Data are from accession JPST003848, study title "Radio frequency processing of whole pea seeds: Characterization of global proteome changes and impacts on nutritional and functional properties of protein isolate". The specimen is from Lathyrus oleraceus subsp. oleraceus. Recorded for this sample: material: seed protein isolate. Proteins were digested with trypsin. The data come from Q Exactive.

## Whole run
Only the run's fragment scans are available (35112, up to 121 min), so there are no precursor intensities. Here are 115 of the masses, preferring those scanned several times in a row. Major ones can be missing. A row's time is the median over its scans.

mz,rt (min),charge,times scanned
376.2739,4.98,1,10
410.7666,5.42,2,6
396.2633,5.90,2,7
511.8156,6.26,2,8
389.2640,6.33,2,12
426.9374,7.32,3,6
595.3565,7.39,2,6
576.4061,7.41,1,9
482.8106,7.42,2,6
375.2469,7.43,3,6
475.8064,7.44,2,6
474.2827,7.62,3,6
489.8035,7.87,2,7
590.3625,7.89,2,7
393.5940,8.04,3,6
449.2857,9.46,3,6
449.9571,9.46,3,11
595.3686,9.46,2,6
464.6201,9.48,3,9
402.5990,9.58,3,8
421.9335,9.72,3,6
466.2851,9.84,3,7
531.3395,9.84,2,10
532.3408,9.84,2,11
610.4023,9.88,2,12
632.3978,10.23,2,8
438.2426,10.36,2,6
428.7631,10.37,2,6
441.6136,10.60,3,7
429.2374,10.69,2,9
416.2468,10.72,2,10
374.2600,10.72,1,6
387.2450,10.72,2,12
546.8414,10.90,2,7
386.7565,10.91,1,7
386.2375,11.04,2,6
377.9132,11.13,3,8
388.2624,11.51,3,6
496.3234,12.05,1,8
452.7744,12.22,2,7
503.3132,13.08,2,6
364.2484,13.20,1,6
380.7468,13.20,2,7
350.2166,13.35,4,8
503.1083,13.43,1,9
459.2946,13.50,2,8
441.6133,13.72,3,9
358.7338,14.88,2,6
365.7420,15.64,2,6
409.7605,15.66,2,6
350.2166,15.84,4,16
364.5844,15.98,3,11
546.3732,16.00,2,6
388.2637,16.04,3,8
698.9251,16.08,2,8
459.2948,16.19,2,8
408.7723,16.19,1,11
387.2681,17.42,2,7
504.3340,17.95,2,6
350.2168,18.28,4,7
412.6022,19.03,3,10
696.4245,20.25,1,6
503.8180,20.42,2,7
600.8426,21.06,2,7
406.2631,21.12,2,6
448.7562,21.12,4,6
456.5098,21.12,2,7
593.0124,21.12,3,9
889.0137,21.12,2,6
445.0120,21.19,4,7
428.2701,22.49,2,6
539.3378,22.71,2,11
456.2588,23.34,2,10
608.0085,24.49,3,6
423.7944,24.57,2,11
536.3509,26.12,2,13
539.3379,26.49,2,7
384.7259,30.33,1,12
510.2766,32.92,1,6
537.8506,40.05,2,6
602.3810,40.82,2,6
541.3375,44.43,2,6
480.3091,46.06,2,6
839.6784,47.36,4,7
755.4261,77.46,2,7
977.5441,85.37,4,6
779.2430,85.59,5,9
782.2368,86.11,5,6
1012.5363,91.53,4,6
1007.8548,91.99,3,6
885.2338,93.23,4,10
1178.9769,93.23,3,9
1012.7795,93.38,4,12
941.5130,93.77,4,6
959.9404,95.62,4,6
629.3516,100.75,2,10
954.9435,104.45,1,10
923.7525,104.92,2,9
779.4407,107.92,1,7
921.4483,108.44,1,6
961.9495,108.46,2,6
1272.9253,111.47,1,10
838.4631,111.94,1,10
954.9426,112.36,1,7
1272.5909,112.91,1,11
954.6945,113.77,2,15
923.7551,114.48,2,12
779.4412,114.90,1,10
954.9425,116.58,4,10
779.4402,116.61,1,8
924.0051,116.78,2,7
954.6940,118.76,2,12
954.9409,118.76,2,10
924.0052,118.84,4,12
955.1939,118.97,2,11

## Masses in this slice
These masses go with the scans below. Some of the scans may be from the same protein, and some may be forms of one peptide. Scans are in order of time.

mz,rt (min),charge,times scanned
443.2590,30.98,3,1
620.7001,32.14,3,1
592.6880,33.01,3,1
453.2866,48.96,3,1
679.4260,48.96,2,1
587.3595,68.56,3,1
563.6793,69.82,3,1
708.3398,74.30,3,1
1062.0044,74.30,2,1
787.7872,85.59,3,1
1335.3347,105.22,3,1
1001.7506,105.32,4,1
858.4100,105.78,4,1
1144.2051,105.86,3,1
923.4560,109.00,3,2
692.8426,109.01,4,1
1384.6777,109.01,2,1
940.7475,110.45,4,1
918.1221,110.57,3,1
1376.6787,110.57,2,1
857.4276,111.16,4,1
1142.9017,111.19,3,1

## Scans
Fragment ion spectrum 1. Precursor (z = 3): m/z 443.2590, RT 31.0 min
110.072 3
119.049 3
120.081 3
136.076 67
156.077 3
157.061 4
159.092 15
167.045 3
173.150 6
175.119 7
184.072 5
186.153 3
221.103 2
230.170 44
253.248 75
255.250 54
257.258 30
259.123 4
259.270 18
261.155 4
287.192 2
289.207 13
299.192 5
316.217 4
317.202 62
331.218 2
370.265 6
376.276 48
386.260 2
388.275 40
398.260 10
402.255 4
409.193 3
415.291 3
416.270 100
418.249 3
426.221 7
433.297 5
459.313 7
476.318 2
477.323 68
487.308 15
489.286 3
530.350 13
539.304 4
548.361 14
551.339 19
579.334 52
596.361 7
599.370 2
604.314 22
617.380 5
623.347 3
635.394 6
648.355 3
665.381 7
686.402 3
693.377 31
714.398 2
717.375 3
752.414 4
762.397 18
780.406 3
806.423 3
Peak annotations: 136.076 = imm(Y) | 230.170 = cleaved tag | 289.207 = a1 | 317.202 = b1 | 376.276 = y1 | 388.275 = a2 | 398.260 = b2-H2O | 416.270 = b2 | 459.313 = y2-H2O | 477.323 = y2 | 530.350 = y3-H2O | 548.361 = y3 | 551.339 = a3 | 579.334 = b3 | 617.380 = y4-H2O | 635.394 = y4 | 665.381 = a4 | 693.377 = b4 | 752.414 = a5 | 762.397 = b5-H2O | 780.406 = b5
Suggested sequence: (tmt)-SVYNSATK(tmt) (confidence 99%)
Protein: aminopyrimidine aminohydrolase (KIW84_040874, A0A9D4X6M2)

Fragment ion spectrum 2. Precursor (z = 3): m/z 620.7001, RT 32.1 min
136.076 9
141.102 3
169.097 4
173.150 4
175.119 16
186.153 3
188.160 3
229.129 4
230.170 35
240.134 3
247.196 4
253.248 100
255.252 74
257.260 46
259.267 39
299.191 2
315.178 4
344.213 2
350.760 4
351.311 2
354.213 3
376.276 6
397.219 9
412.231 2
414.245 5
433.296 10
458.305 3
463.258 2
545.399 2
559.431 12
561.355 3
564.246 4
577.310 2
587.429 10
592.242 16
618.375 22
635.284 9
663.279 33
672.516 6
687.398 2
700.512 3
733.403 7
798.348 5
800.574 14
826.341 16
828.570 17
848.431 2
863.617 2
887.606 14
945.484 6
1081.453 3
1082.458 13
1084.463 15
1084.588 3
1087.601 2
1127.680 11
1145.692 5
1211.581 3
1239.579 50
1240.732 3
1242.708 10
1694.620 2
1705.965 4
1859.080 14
Peak annotations: 230.170 = cleaved tag | 350.760 = b2++ | 376.276 = y1 | 433.296 = y2 | 458.305 = b4++ | 559.431 = a1 | 561.355 = y3 | 587.429 = b1 | 618.375 = y4 | 672.516 = a2 | 700.512 = b2 | 733.403 = y5 | 800.574 = a3 | 828.570 = b3 | 848.431 = y6 | 945.484 = y7 | 1127.680 = b6 | 1242.708 = b7
Suggested sequence: (tmt)-K(tmt)LQSPDDGQGK(tmt) (confidence 75%)

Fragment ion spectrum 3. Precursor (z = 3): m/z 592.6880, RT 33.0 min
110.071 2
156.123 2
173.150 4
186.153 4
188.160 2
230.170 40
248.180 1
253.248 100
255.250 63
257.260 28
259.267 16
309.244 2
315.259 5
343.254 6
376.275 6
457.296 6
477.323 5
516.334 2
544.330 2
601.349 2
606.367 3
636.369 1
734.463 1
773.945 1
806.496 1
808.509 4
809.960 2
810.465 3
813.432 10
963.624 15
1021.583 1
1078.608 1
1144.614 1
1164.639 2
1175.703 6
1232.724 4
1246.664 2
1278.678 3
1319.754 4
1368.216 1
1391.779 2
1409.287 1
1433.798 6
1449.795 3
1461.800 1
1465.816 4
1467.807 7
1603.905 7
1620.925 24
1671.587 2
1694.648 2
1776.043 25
Peak annotations: 230.170 = cleaved tag | 315.259 = a1 | 343.254 = b1 | 376.275 = y1 | 457.296 = b2 | 477.323 = y2 | 516.334 = a3 | 544.330 = b3 | 601.349 = b4 | 606.367 = y3 | 813.432 = b6 | 963.624 = y4 | 1175.703 = y6 | 1232.724 = y7 | 1319.754 = y8 | 1433.798 = y9 | 1776.043 = prec
Suggested sequence: (tmt)-LNSGPDK(tmt)ETK(tmt) (confidence 99%)
Protein: ATP synthase subunit gamma, mitochondrial (KIW84_040333, A0A9D4X9X4)

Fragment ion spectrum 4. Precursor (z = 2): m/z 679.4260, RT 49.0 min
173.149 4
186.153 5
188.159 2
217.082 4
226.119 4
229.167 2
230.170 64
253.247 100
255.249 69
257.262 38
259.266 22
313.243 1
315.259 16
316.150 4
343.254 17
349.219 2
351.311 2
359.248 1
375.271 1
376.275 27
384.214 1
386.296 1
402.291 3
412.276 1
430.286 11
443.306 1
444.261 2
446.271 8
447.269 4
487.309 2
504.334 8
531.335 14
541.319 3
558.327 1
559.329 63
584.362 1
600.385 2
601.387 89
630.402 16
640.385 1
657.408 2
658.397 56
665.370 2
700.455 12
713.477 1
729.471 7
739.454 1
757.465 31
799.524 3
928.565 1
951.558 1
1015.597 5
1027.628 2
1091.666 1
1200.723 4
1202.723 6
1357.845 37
Peak annotations: 217.082 = SE internal | 226.119 = PQ internal | 230.170 = cleaved tag | 315.259 = a1 | 316.150 = SEV internal | 343.254 = b1 | 359.248 = y1-NH3 | 376.275 = y1 | 402.291 = a2 | 412.276 = b2-H2O | 430.286 = b2 | 487.309 = y2-NH3 | 504.334 = y2 | 531.335 = a3 | 541.319 = b3-H2O | 559.329 = b3 | 584.362 = y3-NH3 | 601.387 = y3 | 630.402 = a4 | 640.385 = b4-H2O | 658.397 = b4 | 700.455 = y4 | 729.471 = a5 | 739.454 = b5-H2O | 757.465 = b5 | 799.524 = y5 | 928.565 = y6 | 1015.597 = y7 | 1357.845 = prec
Suggested sequence: (tmt)-LSEVVPQK(tmt) (confidence 99%)
Protein: aminopyrimidine aminohydrolase (KIW84_040874, A0A9D4X6M2)

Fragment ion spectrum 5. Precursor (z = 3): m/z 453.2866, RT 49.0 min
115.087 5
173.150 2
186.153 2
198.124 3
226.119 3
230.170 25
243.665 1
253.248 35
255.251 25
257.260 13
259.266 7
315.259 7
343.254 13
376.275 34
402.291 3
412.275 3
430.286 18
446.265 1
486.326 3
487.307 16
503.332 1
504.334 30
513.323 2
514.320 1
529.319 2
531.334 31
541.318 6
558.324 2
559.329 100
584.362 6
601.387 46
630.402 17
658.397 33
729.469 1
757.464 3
Same neutral mass as scan 4, at another charge and at about the same time. Recurring here: that scan's b1, b2, b3, b4, b5, y1, y2 and y3.
Peak annotations: 198.124 = PQ-CO internal | 226.119 = PQ internal | 230.170 = cleaved tag | 315.259 = a1 | 343.254 = b1 | 376.275 = y1 | 402.291 = a2 | 412.275 = b2-H2O | 430.286 = b2 | 486.326 = y2-H2O | 487.307 = y2-NH3 | 504.334 = y2 | 531.334 = a3 | 541.318 = b3-H2O | 559.329 = b3 | 584.362 = y3-NH3 | 601.387 = y3 | 630.402 = a4 | 658.397 = b4 | 729.469 = a5 | 757.464 = b5
Suggested sequence: (tmt)-LSEVVPQK(tmt) (confidence 99%)
Protein: aminopyrimidine aminohydrolase (KIW84_040874, A0A9D4X6M2)

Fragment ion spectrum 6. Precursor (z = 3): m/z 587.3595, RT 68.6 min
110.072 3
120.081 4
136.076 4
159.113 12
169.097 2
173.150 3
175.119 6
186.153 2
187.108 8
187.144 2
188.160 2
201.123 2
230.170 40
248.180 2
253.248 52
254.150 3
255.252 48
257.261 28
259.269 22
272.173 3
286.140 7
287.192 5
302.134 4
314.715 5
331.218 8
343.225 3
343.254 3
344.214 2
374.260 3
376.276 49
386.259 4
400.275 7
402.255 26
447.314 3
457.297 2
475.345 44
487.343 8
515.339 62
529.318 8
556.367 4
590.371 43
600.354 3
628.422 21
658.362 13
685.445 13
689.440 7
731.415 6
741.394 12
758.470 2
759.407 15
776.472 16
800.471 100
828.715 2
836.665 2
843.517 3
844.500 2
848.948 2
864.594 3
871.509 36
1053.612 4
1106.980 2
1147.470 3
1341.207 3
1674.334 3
Peak annotations: 159.113 = SV-CO internal | 169.097 = SV-H2O internal | 187.108 = SV internal | 201.123 = IS internal | 230.170 = cleaved tag | 286.140 = LGD internal | 302.134 = SVD internal | 331.218 = b1 | 374.260 = a2 | 376.276 = y1 | 402.255 = b2 | 475.345 = y2 | 487.343 = a3 | 515.339 = b3 | 590.371 = y3 | 628.422 = b4 | 685.445 = b5 | 689.440 = y4 | 776.472 = y5 | 800.471 = b6 | 843.517 = a7 | 871.509 = b7 | 1053.612 = b9-H2O
Suggested sequence: (tmt)-TALLGDAISVDVK(tmt) (confidence 99%)
Protein: ATP synthase subunit gamma, mitochondrial (KIW84_040333, A0A9D4X9X4)

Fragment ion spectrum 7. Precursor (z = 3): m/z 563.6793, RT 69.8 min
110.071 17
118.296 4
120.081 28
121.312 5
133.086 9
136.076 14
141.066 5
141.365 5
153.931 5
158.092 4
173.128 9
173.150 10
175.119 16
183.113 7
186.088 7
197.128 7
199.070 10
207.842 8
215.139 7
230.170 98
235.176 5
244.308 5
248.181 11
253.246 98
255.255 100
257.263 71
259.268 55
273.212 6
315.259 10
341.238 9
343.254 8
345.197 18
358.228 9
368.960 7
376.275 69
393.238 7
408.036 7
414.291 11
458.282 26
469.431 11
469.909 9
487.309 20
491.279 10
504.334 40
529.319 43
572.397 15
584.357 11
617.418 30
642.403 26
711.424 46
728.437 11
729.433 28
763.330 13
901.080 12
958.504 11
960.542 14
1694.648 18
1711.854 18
Peak annotations: 230.170 = cleaved tag | 345.197 = b1 | 376.275 = y1 | 458.282 = b2 | 487.309 = y2-NH3 | 504.334 = y2 | 529.319 = b3 | 617.418 = y3 | 642.403 = b4 | 711.424 = b5-H2O | 729.433 = b5
Suggested sequence: (tmt)-DIALSLTELQK(tmt) (confidence 99%)
Protein: ATP synthase subunit gamma, mitochondrial (KIW84_040333, A0A9D4X9X4)

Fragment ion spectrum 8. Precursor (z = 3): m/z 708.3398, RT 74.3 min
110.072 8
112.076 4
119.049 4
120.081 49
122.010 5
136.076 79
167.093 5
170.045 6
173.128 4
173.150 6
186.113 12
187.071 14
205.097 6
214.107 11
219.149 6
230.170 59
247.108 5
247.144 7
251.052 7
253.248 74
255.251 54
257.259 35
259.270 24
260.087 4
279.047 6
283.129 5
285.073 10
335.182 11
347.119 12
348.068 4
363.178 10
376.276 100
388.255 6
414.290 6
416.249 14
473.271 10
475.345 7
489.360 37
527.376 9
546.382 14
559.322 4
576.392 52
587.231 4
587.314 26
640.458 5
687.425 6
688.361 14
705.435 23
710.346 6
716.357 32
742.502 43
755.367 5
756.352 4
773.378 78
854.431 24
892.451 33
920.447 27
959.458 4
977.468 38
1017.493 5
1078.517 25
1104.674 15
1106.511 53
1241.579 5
Peak annotations: 120.081 = imm(F) | 136.076 = imm(Y) | 187.071 = EG internal | 205.097 = GF internal | 230.170 = cleaved tag | 251.052 = C[+45.9877]E-CO internal | 279.047 = C[+45.9877]E internal | 376.276 = y1 | 388.255 = a1 | 416.249 = b1 | 473.271 = b2 | 489.360 = y2 | 559.322 = a3 | 576.392 = y3 | 587.314 = b3 | 687.425 = y4-H2O | 688.361 = a4 | 705.435 = y4 | 716.357 = b4 | 755.367 = b5-H2O | 756.352 = b5-NH3 | 773.378 = b5 | 854.431 = y5 | 892.451 = a6 | 920.447 = b6 | 959.458 = b7-H2O | 977.468 = b7 | 1017.493 = y6 | 1078.517 = a8 | 1106.511 = b8
Suggested sequence: [+229.1629]-WGNEGFGEYC[+45.9877]ESLK[+229.1629] (confidence 90%)
Protein: aminopyrimidine aminohydrolase (KIW84_040874, A0A9D4X6M2)

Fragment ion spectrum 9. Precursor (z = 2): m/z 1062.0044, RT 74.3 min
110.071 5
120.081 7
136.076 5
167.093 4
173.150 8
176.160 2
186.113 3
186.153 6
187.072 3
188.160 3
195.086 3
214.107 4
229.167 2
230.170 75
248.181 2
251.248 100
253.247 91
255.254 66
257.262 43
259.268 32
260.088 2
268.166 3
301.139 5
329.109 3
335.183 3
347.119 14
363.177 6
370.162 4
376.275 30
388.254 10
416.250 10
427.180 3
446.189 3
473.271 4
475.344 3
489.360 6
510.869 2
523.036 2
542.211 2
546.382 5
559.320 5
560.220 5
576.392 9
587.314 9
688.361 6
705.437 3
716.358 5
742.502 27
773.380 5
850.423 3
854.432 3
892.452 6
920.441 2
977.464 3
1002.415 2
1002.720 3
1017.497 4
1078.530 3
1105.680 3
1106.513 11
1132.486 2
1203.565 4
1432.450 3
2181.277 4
The same neutral mass as scan 8, at another charge and at about the same time. The peaks in common include scan 8's b7, b8, y1, y2, y3, y4, y5 and y6.
Peak annotations: 120.081 = imm(F) | 136.076 = imm(Y) | 230.170 = cleaved tag | 376.275 = y1 | 388.254 = a1 | 416.250 = b1 | 473.271 = b2 | 489.360 = y2 | 559.320 = a3 | 576.392 = y3 | 587.314 = b3 | 688.361 = a4 | 705.437 = y4 | 716.358 = b4 | 773.380 = b5 | 854.432 = y5 | 892.452 = a6 | 920.441 = b6 | 977.464 = b7 | 1017.497 = y6 | 1106.513 = b8 | 1203.565 = y8
Suggested sequence: [+229.1629]-WGNEGFGEYC[+45.9877]ESLK[+229.1629] (confidence 90%)
Protein: aminopyrimidine aminohydrolase (KIW84_040874, A0A9D4X6M2)

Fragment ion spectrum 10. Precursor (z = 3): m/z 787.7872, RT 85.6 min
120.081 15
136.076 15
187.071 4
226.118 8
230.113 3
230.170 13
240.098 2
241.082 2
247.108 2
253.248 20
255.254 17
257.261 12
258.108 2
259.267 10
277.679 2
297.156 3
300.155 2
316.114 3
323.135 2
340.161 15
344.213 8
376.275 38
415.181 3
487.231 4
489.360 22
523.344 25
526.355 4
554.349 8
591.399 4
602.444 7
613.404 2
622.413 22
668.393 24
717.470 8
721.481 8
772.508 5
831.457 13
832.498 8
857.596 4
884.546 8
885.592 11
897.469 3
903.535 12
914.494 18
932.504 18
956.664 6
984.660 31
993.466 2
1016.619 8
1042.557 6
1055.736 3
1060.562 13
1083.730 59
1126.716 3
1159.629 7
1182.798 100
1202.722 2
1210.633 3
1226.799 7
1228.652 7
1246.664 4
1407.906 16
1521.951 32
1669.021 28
Peak annotations: 136.076 = imm(Y) | 230.170 = cleaved tag | 300.155 = LAD internal | 344.213 = b1 | 376.275 = y1 | 415.181 = LADD internal | 489.360 = y2 | 526.355 = a3 | 554.349 = b3 | 602.444 = y3 | 668.393 = b4 | 717.470 = y4 | 831.457 = b5 | 832.498 = y5 | 903.535 = y6 | 914.494 = b6-H2O | 932.504 = b6 | 1016.619 = y7 | 1042.557 = b7-H2O | 1060.562 = b7 | 1159.629 = b8 | 1202.722 = y9 | 1228.652 = b9-H2O | 1246.664 = b9
Suggested sequence: (tmt)-NPLNYTQVSVLADDILK(tmt) (confidence 99%)
Protein: ATP synthase subunit gamma, mitochondrial (KIW84_040333, A0A9D4X9X4)

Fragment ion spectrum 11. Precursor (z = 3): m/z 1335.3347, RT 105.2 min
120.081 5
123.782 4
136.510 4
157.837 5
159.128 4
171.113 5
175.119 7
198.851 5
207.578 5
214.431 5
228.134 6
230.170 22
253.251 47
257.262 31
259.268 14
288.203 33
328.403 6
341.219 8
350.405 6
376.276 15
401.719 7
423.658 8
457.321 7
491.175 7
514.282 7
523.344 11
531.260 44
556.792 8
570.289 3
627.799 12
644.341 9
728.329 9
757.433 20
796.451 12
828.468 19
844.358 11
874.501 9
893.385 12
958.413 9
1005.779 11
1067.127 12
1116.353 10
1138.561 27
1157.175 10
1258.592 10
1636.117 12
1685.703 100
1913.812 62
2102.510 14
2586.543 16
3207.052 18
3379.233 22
Peak annotations: 120.081 = imm(F) | 228.134 = LGG internal | 230.170 = cleaved tag | 341.219 = ILGG internal | 376.276 = y1 | 523.344 = y2 | 728.329 = b9++ | 796.451 = y4 | 1138.561 = b6 | 1685.703 = b11 | 1913.812 = b13
Suggested sequence: [+229.1629]-AC[+45.9877]K[+229.1629]ESDDSDDDVEVILGGIASLNDELSWFK[+229.1629] (confidence 60%)
Protein: aminopyrimidine aminohydrolase (KIW84_040874, A0A9D4X6M2), if the peptide is right

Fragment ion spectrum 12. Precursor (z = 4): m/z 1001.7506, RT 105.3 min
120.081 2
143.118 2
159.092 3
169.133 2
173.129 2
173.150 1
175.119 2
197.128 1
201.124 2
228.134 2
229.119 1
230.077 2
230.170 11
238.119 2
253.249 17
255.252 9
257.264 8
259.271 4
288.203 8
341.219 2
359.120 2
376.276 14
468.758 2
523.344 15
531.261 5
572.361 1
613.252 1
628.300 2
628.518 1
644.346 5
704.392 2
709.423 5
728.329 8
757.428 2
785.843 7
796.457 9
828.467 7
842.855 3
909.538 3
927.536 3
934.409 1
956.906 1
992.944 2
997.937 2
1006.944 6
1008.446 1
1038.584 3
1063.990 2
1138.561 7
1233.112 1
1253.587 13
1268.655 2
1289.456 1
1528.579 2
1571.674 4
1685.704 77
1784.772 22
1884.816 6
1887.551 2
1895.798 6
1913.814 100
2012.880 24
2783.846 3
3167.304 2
Peak annotations: 120.081 = imm(F) | 159.092 = imm(W) | 173.129 = SL-CO internal | 201.124 = SL internal | 228.134 = LN internal | 229.119 = VE internal | 230.077 = ND internal | 230.170 = cleaved tag | 341.219 = ILGG internal | 359.120 = NDE internal | 376.276 = y1 | 468.758 = b4++ | 523.344 = y2 | 709.423 = y3 | 728.329 = b9++ | 785.843 = b10++ | 796.457 = y4 | 909.538 = y5 | 997.937 = b14-H2O++ | 1006.944 = b14++ | 1038.584 = y6 | 1138.561 = b6 | 1253.587 = b7 | 1685.704 = b11 | 1784.772 = b12 | 1895.798 = b13-H2O | 1913.814 = b13 | 2012.880 = b14
Suggested sequence: [+229.1629]-AC[+45.9877]K[+229.1629]ESDDSDDDVEVILGGIASLNDELSWFK[+229.1629] (confidence 90%)
Protein: aminopyrimidine aminohydrolase (KIW84_040874, A0A9D4X6M2)

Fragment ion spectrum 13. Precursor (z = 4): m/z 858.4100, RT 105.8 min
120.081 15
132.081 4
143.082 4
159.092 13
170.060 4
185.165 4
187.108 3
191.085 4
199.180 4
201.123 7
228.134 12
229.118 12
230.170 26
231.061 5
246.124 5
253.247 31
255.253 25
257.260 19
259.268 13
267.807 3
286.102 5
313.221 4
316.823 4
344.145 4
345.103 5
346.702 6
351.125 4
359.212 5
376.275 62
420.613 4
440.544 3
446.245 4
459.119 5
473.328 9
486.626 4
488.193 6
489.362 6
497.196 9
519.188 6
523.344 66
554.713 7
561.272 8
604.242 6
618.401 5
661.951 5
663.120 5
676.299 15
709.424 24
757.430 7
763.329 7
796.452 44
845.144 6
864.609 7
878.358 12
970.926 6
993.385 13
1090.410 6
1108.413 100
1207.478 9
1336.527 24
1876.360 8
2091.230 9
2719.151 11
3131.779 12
Peak annotations: 120.081 = imm(F) | 159.092 = imm(W) | 201.123 = IS internal | 228.134 = LGG internal | 229.118 = VE internal | 230.170 = cleaved tag | 231.061 = DD internal | 344.145 = DVE internal | 345.103 = NDD internal | 346.702 = y3-NH3++ | 359.212 = b1 | 376.275 = y1 | 446.245 = b2 | 523.344 = y2 | 561.272 = b3 | 676.299 = b4 | 709.424 = y3 | 763.329 = b5 | 796.452 = y4 | 878.358 = b6 | 993.385 = b7 | 1090.410 = b8-H2O | 1108.413 = b8 | 1207.478 = b9 | 1336.527 = b10
Suggested sequence: (tmt)-ESDDSDDDVEVILGGIASMNDDISWFK(tmt) (confidence 99%)
Protein: a variant or close relative of aminopyrimidine aminohydrolase (KIW84_040874, A0A9D4X6M2)

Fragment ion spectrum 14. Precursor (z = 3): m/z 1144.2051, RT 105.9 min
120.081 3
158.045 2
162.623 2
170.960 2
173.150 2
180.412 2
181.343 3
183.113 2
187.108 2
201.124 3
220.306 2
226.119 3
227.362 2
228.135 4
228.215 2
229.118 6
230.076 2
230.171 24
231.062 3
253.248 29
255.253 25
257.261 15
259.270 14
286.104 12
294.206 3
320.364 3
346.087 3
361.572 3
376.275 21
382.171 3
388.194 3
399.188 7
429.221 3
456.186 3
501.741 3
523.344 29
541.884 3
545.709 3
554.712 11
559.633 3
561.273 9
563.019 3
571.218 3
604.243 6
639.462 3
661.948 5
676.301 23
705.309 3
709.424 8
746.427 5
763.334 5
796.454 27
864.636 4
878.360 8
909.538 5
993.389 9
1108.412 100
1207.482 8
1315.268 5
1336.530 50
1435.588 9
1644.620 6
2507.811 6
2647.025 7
The same neutral mass as scan 13, at another charge and at about the same time. The peaks in common include scan 13's b7, b8, b9, b10, y1, y2, y3 and y4.
Peak annotations: 120.081 = imm(F) | 183.113 = IS-H2O internal | 201.124 = IS internal | 228.135 = LGG internal | 229.118 = VE internal | 230.076 = ND internal | 230.171 = cleaved tag | 231.062 = DD internal | 346.087 = DDD internal | 376.275 = y1 | 523.344 = y2 | 561.273 = b3 | 676.301 = b4 | 709.424 = y3 | 763.334 = b5 | 796.454 = y4 | 878.360 = b6 | 909.538 = y5 | 993.389 = b7 | 1108.412 = b8 | 1207.482 = b9 | 1336.530 = b10 | 1435.588 = b11
Suggested sequence: (tmt)-ESDDSDDDVEVILGGIASMNDDISWFK(tmt) (confidence 90%)
Protein: a variant or close relative of aminopyrimidine aminohydrolase (KIW84_040874, A0A9D4X6M2)

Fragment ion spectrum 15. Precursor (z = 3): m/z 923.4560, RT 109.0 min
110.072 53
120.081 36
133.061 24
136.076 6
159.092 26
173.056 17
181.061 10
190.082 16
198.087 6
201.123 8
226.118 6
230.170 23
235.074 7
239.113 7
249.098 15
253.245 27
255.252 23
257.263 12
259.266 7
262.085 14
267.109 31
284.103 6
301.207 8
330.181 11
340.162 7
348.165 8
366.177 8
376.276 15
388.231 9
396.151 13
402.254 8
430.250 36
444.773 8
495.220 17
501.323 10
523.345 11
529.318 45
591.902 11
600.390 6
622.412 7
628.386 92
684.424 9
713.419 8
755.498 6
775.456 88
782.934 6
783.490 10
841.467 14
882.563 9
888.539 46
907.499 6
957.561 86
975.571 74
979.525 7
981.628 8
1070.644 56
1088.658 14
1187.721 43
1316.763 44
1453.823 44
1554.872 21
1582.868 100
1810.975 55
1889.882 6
Peak annotations: 110.072 = imm(H) | 120.081 = imm(F) | 133.061 = y1 | 159.092 = imm(W) | 173.056 = y2-NH3 | 190.082 = y2 | 201.123 = LS internal | 230.170 = cleaved tag | 235.074 = M(ox)S internal | 239.113 = EH-CO internal | 249.098 = EH-H2O internal | 262.085 = NM(ox) internal | 267.109 = EH internal | 301.207 = b1 | 348.165 = VEH-H2O internal | 366.177 = VEH internal | 396.151 = EHE internal | 402.254 = a2 | 430.250 = b2 | 495.220 = VEHE internal | 501.323 = a3 | 529.318 = b3 | 600.390 = a4 | 628.386 = b4 | 775.456 = b5 | 782.934 = b12-H2O++ | 841.467 = b13++ | 888.539 = b6 | 957.561 = b7-H2O | 975.571 = b7 | 979.525 = b15++ | 1070.644 = b8-H2O | 1088.658 = b8 | 1187.721 = b9 | 1316.763 = b10 | 1453.823 = b11 | 1554.872 = a12 | 1582.868 = b12 | 1810.975 = b14
Suggested sequence: (tmt)-AEVVFLSIVEHEVEFWNM(ox)SSGN (confidence 99%)
Protein: aminopyrimidine aminohydrolase (KIW84_040874, A0A9D4X6M2)

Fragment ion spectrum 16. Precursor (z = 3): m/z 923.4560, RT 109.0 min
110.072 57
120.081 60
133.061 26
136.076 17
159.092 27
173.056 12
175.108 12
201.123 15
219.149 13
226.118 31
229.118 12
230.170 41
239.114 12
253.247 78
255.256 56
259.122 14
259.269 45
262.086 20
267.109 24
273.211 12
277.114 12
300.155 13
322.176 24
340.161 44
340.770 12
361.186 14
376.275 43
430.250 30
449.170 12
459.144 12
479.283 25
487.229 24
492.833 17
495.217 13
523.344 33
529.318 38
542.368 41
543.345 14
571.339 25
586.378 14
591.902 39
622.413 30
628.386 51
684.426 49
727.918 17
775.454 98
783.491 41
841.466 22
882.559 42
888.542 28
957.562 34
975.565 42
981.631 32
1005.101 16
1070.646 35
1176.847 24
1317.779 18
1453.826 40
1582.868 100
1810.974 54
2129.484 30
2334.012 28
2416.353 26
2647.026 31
Same precursor as scan 15 and at about the same time. Recurring here: scan 15's b5, b6, b7, b11, b12, b13++, b14 and y1.
Peak annotations: 110.072 = imm(H) | 120.081 = imm(F) | 133.061 = y1 | 159.092 = imm(W) | 173.056 = y2-NH3 | 230.170 = cleaved tag | 273.211 = a1 | 277.114 = y3 | 430.250 = b2 | 495.217 = VEHE internal | 529.318 = b3 | 628.386 = b4 | 775.454 = b5 | 841.466 = b13++ | 888.542 = b6 | 957.562 = b7-H2O | 975.565 = b7 | 1070.646 = b8-H2O | 1453.826 = b11 | 1582.868 = b12 | 1810.974 = b14
Suggested sequence: (tmt)-AEVVFLSIVEHEVEFWNM(ox)SSGN (confidence 99%)
Protein: aminopyrimidine aminohydrolase (KIW84_040874, A0A9D4X6M2)

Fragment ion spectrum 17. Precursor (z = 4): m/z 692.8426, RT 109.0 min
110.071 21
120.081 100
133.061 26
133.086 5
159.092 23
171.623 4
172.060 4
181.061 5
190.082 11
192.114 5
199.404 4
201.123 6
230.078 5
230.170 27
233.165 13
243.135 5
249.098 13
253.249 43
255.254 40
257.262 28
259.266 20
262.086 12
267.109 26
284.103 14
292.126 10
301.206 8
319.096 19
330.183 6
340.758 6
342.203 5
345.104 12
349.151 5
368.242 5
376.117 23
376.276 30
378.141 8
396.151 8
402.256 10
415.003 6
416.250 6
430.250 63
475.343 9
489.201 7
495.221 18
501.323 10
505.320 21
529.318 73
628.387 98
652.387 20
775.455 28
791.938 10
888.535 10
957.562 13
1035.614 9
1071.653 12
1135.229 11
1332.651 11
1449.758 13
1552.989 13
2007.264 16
The same neutral mass as scan 15, at another charge and at about the same time. Shared peaks include that scan's b1, b2, b3, b4, b5, b6, y1 and y2.
Peak annotations: 110.071 = imm(H) | 120.081 = imm(F) | 133.061 = y1 | 159.092 = imm(W) | 190.082 = y2 | 201.123 = LS internal | 230.170 = cleaved tag | 249.098 = EH-H2O internal | 262.086 = NM(ox) internal | 267.109 = EH internal | 301.206 = b1 | 342.203 = IVE internal | 378.141 = EHE-H2O internal | 396.151 = EHE internal | 402.256 = a2 | 430.250 = b2 | 495.221 = VEHE internal | 501.323 = a3 | 529.318 = b3 | 628.387 = b4 | 775.455 = b5 | 791.938 = b12++ | 888.535 = b6 | 957.562 = b7-H2O
Suggested sequence: (tmt)-AEVVFLSIVEHEVEFWNM(ox)SSGN (confidence 90%)
Protein: aminopyrimidine aminohydrolase (KIW84_040874, A0A9D4X6M2)

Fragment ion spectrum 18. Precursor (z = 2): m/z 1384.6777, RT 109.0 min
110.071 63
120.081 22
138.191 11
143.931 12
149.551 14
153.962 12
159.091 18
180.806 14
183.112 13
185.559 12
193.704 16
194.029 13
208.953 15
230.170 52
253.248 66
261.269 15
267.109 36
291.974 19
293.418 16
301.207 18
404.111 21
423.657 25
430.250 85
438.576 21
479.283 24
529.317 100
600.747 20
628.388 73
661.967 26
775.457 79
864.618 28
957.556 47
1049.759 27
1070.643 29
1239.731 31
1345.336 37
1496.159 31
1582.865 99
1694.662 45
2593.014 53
Same neutral mass as scan 17, at another charge and at about the same time. Recurring here: that scan's b1, b2, b3, b4 and b5.
Peak annotations: 110.071 = imm(H) | 120.081 = imm(F) | 159.091 = imm(W) | 230.170 = cleaved tag | 267.109 = EH internal | 301.207 = b1 | 430.250 = b2 | 529.317 = b3 | 628.388 = b4 | 775.457 = b5 | 957.556 = b7-H2O | 1070.643 = b8-H2O | 1582.865 = b12
Suggested sequence: (tmt)-AEVVFLSIVEHEVEFWNM(ox)SSGN (confidence 90%)
Protein: aminopyrimidine aminohydrolase (KIW84_040874, A0A9D4X6M2)

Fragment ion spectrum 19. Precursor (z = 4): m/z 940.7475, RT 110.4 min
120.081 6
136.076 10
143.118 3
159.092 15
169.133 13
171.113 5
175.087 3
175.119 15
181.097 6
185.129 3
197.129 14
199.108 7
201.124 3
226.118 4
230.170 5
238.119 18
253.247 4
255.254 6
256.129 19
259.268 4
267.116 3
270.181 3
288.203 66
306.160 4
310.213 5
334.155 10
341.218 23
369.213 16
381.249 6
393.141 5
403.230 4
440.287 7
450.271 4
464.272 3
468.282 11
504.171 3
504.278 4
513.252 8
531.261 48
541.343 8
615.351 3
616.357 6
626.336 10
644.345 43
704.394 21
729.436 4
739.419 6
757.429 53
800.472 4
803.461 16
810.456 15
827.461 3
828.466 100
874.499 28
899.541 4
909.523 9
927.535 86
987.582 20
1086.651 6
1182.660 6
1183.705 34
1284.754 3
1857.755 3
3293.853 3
Peak annotations: -
Suggested sequence: no reliable match

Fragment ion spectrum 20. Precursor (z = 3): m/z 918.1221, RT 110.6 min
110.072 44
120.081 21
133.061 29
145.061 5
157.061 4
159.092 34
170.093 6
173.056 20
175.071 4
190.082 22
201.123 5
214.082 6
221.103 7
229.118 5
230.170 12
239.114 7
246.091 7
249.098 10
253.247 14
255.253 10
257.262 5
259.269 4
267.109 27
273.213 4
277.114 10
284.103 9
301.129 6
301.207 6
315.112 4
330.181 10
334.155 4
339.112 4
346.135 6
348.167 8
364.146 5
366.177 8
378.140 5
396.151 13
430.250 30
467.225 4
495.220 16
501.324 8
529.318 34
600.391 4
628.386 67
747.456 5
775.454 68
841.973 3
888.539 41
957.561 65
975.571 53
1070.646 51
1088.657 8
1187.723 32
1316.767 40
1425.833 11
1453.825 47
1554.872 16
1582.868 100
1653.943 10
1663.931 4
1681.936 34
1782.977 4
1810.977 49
Relative to scan 18, the neutral mass is about 16.00 Da lighter. The peaks in common include that scan's b1, b2, b3, b4, b5 and b12.
Peak annotations: 110.072 = imm(H) | 120.081 = imm(F) | 133.061 = y1 | 145.061 = SG internal | 157.061 = SS-H2O internal | 159.092 = imm(W) | 173.056 = y2-NH3 | 175.071 = SS internal | 190.082 = y2 | 201.123 = LS internal | 229.118 = EV internal | 230.170 = cleaved tag | 239.114 = EH-CO internal | 246.091 = NM internal | 249.098 = EH-H2O internal | 267.109 = EH internal | 273.213 = a1 | 277.114 = y3 | 301.129 = WN internal | 301.207 = b1 | 334.155 = FW internal | 346.135 = y4-H2O | 348.167 = VEH-H2O internal | 364.146 = y4 | 366.177 = VEH internal | 378.140 = EHE-H2O internal | 396.151 = EHE internal | 430.250 = b2 | 495.220 = VEHE internal | 501.324 = a3 | 529.318 = b3 | 600.391 = a4 | 628.386 = b4 | 747.456 = a5 | 775.454 = b5 | 888.539 = b6 | 957.561 = b7-H2O | 975.571 = b7 | 1070.646 = b8-H2O | 1088.657 = b8 | 1187.723 = b9 | 1316.767 = b10 | 1425.833 = a11 | 1453.825 = b11 | 1554.872 = a12 | 1582.868 = b12 | 1653.943 = a13 | 1663.931 = b13-H2O | 1681.936 = b13 | 1782.977 = a14 | 1810.977 = b14
Suggested sequence: (tmt)-AEVVFLSIVEHEVEFWNMSSGN (confidence 99%)
Protein: aminopyrimidine aminohydrolase (KIW84_040874, A0A9D4X6M2)

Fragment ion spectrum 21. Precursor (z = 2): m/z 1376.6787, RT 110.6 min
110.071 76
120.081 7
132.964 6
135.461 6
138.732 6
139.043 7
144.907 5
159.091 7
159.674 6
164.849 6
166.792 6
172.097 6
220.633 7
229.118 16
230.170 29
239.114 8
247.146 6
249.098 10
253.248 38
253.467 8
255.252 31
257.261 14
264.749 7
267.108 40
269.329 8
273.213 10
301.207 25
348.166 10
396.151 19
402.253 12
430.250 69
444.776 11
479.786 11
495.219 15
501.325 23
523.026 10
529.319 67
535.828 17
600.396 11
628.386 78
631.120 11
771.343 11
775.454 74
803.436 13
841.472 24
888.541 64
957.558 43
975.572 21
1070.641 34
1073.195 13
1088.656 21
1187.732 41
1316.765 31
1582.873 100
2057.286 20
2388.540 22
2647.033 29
Same neutral mass as scan 20, in a different charge state and at about the same time. Shared peaks include scan 20's b4, b5, b6, b7, b8, b9, b10 and b12.
Peak annotations: 110.071 = imm(H) | 120.081 = imm(F) | 159.091 = imm(W) | 229.118 = EV internal | 230.170 = cleaved tag | 239.114 = EH-CO internal | 247.146 = VF internal | 249.098 = EH-H2O internal | 267.108 = EH internal | 273.213 = a1 | 301.207 = b1 | 396.151 = EHE internal | 402.253 = a2 | 430.250 = b2 | 495.219 = VEHE internal | 501.325 = a3 | 529.319 = b3 | 600.396 = a4 | 628.386 = b4 | 775.454 = b5 | 841.472 = b13++ | 888.541 = b6 | 957.558 = b7-H2O | 975.572 = b7 | 1070.641 = b8-H2O | 1088.656 = b8 | 1187.732 = b9 | 1316.765 = b10 | 1582.873 = b12
Suggested sequence: (tmt)-AEVVFLSIVEHEVEFWNMSSGN (confidence 99%)
Protein: aminopyrimidine aminohydrolase (KIW84_040874, A0A9D4X6M2)

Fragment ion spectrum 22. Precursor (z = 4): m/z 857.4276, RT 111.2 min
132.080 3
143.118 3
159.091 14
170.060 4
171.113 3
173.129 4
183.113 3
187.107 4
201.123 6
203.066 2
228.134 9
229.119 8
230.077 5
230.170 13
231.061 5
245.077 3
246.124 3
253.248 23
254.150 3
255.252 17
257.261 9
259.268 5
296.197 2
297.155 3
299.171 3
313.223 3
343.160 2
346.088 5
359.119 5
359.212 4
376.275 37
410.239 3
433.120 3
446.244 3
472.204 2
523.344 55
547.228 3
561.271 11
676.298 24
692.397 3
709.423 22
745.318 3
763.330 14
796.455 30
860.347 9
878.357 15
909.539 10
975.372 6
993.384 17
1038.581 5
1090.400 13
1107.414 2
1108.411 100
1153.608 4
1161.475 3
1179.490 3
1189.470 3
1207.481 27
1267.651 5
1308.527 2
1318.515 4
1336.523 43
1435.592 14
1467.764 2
Compared with scan 12, the neutral mass is about 577.29 Da lighter. Recurring here: scan 12's y1, y2, y3, y4, y5 and y6. Moved by the same mass: scan 12's b6 to 561.271 (b3 here), b7 to 676.298 (b4 here), b11 to 1108.411 (b8 here), b12 to 1207.481 (b9 here), b13 to 1336.523 (b10 here).
Peak annotations: 143.118 = LG-CO internal | 159.091 = imm(W) | 171.113 = LG internal | 173.129 = SL-CO internal | 183.113 = SL-H2O internal | 201.123 = SL internal | 203.066 = SD internal | 228.134 = LN internal | 229.119 = VE internal | 230.077 = ND internal | 230.170 = cleaved tag | 231.061 = DD internal | 245.077 = DE internal | 299.171 = GGIA internal | 343.160 = LND internal | 346.088 = DDD internal | 359.119 = NDE internal | 359.212 = b1 | 376.275 = y1 | 433.120 = DDSD internal | 446.244 = b2 | 472.204 = LNDE internal | 523.344 = y2 | 561.271 = b3 | 676.298 = b4 | 692.397 = y3-NH3 | 709.423 = y3 | 745.318 = b5-H2O | 763.330 = b5 | 796.455 = y4 | 860.347 = b6-H2O | 878.357 = b6 | 909.539 = y5 | 975.372 = b7-H2O | 993.384 = b7 | 1038.581 = y6 | 1090.400 = b8-H2O | 1108.411 = b8 | 1153.608 = y7 | 1179.490 = a9 | 1189.470 = b9-H2O | 1207.481 = b9 | 1267.651 = y8 | 1308.527 = a10 | 1318.515 = b10-H2O | 1336.523 = b10 | 1435.592 = b11 | 1467.764 = y10
Suggested sequence: (tmt)-ESDDSDDDVEVILGGIASLNDELSWFK(tmt) (confidence 99%)
Protein: aminopyrimidine aminohydrolase (KIW84_040874, A0A9D4X6M2)

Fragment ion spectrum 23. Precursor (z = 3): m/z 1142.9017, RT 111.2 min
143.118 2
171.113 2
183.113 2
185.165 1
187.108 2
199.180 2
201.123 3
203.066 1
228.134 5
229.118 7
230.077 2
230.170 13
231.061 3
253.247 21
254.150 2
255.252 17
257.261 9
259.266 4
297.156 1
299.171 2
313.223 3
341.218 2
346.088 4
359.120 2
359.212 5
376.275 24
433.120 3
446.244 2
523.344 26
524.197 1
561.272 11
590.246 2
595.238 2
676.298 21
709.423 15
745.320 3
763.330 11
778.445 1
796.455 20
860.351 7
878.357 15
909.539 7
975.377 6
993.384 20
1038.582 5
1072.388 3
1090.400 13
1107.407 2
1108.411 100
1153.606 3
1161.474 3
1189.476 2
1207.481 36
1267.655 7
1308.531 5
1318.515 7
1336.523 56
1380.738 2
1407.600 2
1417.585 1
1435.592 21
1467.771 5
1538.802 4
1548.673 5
Same neutral mass as scan 22, in a different charge state and at about the same time. The peaks in common include scan 22's y2, y3, y4, y5, y6, y7, y8 and y10.
Peak annotations: 143.118 = LG-CO internal | 171.113 = LG internal | 183.113 = SL-H2O internal | 201.123 = SL internal | 203.066 = SD internal | 228.134 = LN internal | 229.118 = VE internal | 230.077 = ND internal | 230.170 = cleaved tag | 231.061 = DD internal | 299.171 = GGIA internal | 341.218 = ILGG internal | 346.088 = DDD internal | 359.120 = NDE internal | 359.212 = b1 | 376.275 = y1 | 433.120 = DDSD internal | 446.244 = b2 | 523.344 = y2 | 561.272 = b3 | 676.298 = b4 | 709.423 = y3 | 745.320 = b5-H2O | 763.330 = b5 | 778.445 = y4-H2O | 796.455 = y4 | 860.351 = b6-H2O | 878.357 = b6 | 909.539 = y5 | 975.377 = b7-H2O | 993.384 = b7 | 1038.582 = y6 | 1090.400 = b8-H2O | 1108.411 = b8 | 1153.606 = y7 | 1189.476 = b9-H2O | 1207.481 = b9 | 1267.655 = y8 | 1308.531 = a10 | 1318.515 = b10-H2O | 1336.523 = b10 | 1380.738 = y9 | 1407.600 = a11 | 1417.585 = b11-H2O | 1435.592 = b11 | 1467.771 = y10 | 1538.802 = y11 | 1548.673 = b12
Suggested sequence: (tmt)-ESDDSDDDVEVILGGIASLNDELSWFK(tmt) (confidence 99%)
Protein: aminopyrimidine aminohydrolase (KIW84_040874, A0A9D4X6M2)

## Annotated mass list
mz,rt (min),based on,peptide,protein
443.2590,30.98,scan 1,(tmt)-SVYNSATK(tmt),aminopyrimidine aminohydrolase (A0A9D4X6M2)
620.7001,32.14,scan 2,(tmt)-K(tmt)LQSPDDGQGK(tmt) (uncertain),-
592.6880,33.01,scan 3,(tmt)-LNSGPDK(tmt)ETK(tmt),"ATP synthase subunit gamma, mitochondrial (A0A9D4X9X4)"
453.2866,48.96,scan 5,(tmt)-LSEVVPQK(tmt),aminopyrimidine aminohydrolase (A0A9D4X6M2)
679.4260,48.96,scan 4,(tmt)-LSEVVPQK(tmt),aminopyrimidine aminohydrolase (A0A9D4X6M2)
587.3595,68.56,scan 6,(tmt)-TALLGDAISVDVK(tmt),"ATP synthase subunit gamma, mitochondrial (A0A9D4X9X4)"
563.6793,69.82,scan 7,(tmt)-DIALSLTELQK(tmt),"ATP synthase subunit gamma, mitochondrial (A0A9D4X9X4)"
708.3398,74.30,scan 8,[+229.1629]-WGNEGFGEYC[+45.9877]ESLK[+229.1629],aminopyrimidine aminohydrolase (A0A9D4X6M2)
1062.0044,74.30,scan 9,[+229.1629]-WGNEGFGEYC[+45.9877]ESLK[+229.1629],aminopyrimidine aminohydrolase (A0A9D4X6M2)
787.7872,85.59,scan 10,(tmt)-NPLNYTQVSVLADDILK(tmt),"ATP synthase subunit gamma, mitochondrial (A0A9D4X9X4)"
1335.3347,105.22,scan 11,[+229.1629]-AC[+45.9877]K[+229.1629]ESDDSDDDVEVILGGIASLNDELSWFK[+229.1629] (uncertain),"aminopyrimidine aminohydrolase (A0A9D4X6M2), if the peptide is right"
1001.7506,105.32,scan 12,[+229.1629]-AC[+45.9877]K[+229.1629]ESDDSDDDVEVILGGIASLNDELSWFK[+229.1629],aminopyrimidine aminohydrolase (A0A9D4X6M2)
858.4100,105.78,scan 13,(tmt)-ESDDSDDDVEVILGGIASMNDDISWFK(tmt),a variant or close relative of aminopyrimidine aminohydrolase (A0A9D4X6M2)
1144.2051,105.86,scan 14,(tmt)-ESDDSDDDVEVILGGIASMNDDISWFK(tmt),a variant or close relative of aminopyrimidine aminohydrolase (A0A9D4X6M2)
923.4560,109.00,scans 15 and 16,(tmt)-AEVVFLSIVEHEVEFWNM(ox)SSGN,aminopyrimidine aminohydrolase (A0A9D4X6M2)
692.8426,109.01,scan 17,(tmt)-AEVVFLSIVEHEVEFWNM(ox)SSGN,aminopyrimidine aminohydrolase (A0A9D4X6M2)
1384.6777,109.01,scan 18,(tmt)-AEVVFLSIVEHEVEFWNM(ox)SSGN,aminopyrimidine aminohydrolase (A0A9D4X6M2)
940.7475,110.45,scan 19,unlabelled,-
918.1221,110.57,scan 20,(tmt)-AEVVFLSIVEHEVEFWNMSSGN,aminopyrimidine aminohydrolase (A0A9D4X6M2)
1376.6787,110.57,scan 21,(tmt)-AEVVFLSIVEHEVEFWNMSSGN,aminopyrimidine aminohydrolase (A0A9D4X6M2)
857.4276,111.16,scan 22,(tmt)-ESDDSDDDVEVILGGIASLNDELSWFK(tmt),aminopyrimidine aminohydrolase (A0A9D4X6M2)
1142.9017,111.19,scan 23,(tmt)-ESDDSDDDVEVILGGIASLNDELSWFK(tmt),aminopyrimidine aminohydrolase (A0A9D4X6M2)

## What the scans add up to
- Scans 1, 4, 5, 8, 9, 12, 13, 14, 15, 16, 17, 18, 20, 21, 22 and 23: 7 peptides of aminopyrimidine aminohydrolase (KIW84_040874, A0A9D4X6M2) or of its close relatives. Scan 11 may belong here too.
- Scans 3, 6, 7 and 10: 4 peptides of ATP synthase subunit gamma, mitochondrial (KIW84_040333, A0A9D4X9X4). These scans cover residues 94-106, 137-146 and 165-192 of its 326 residues.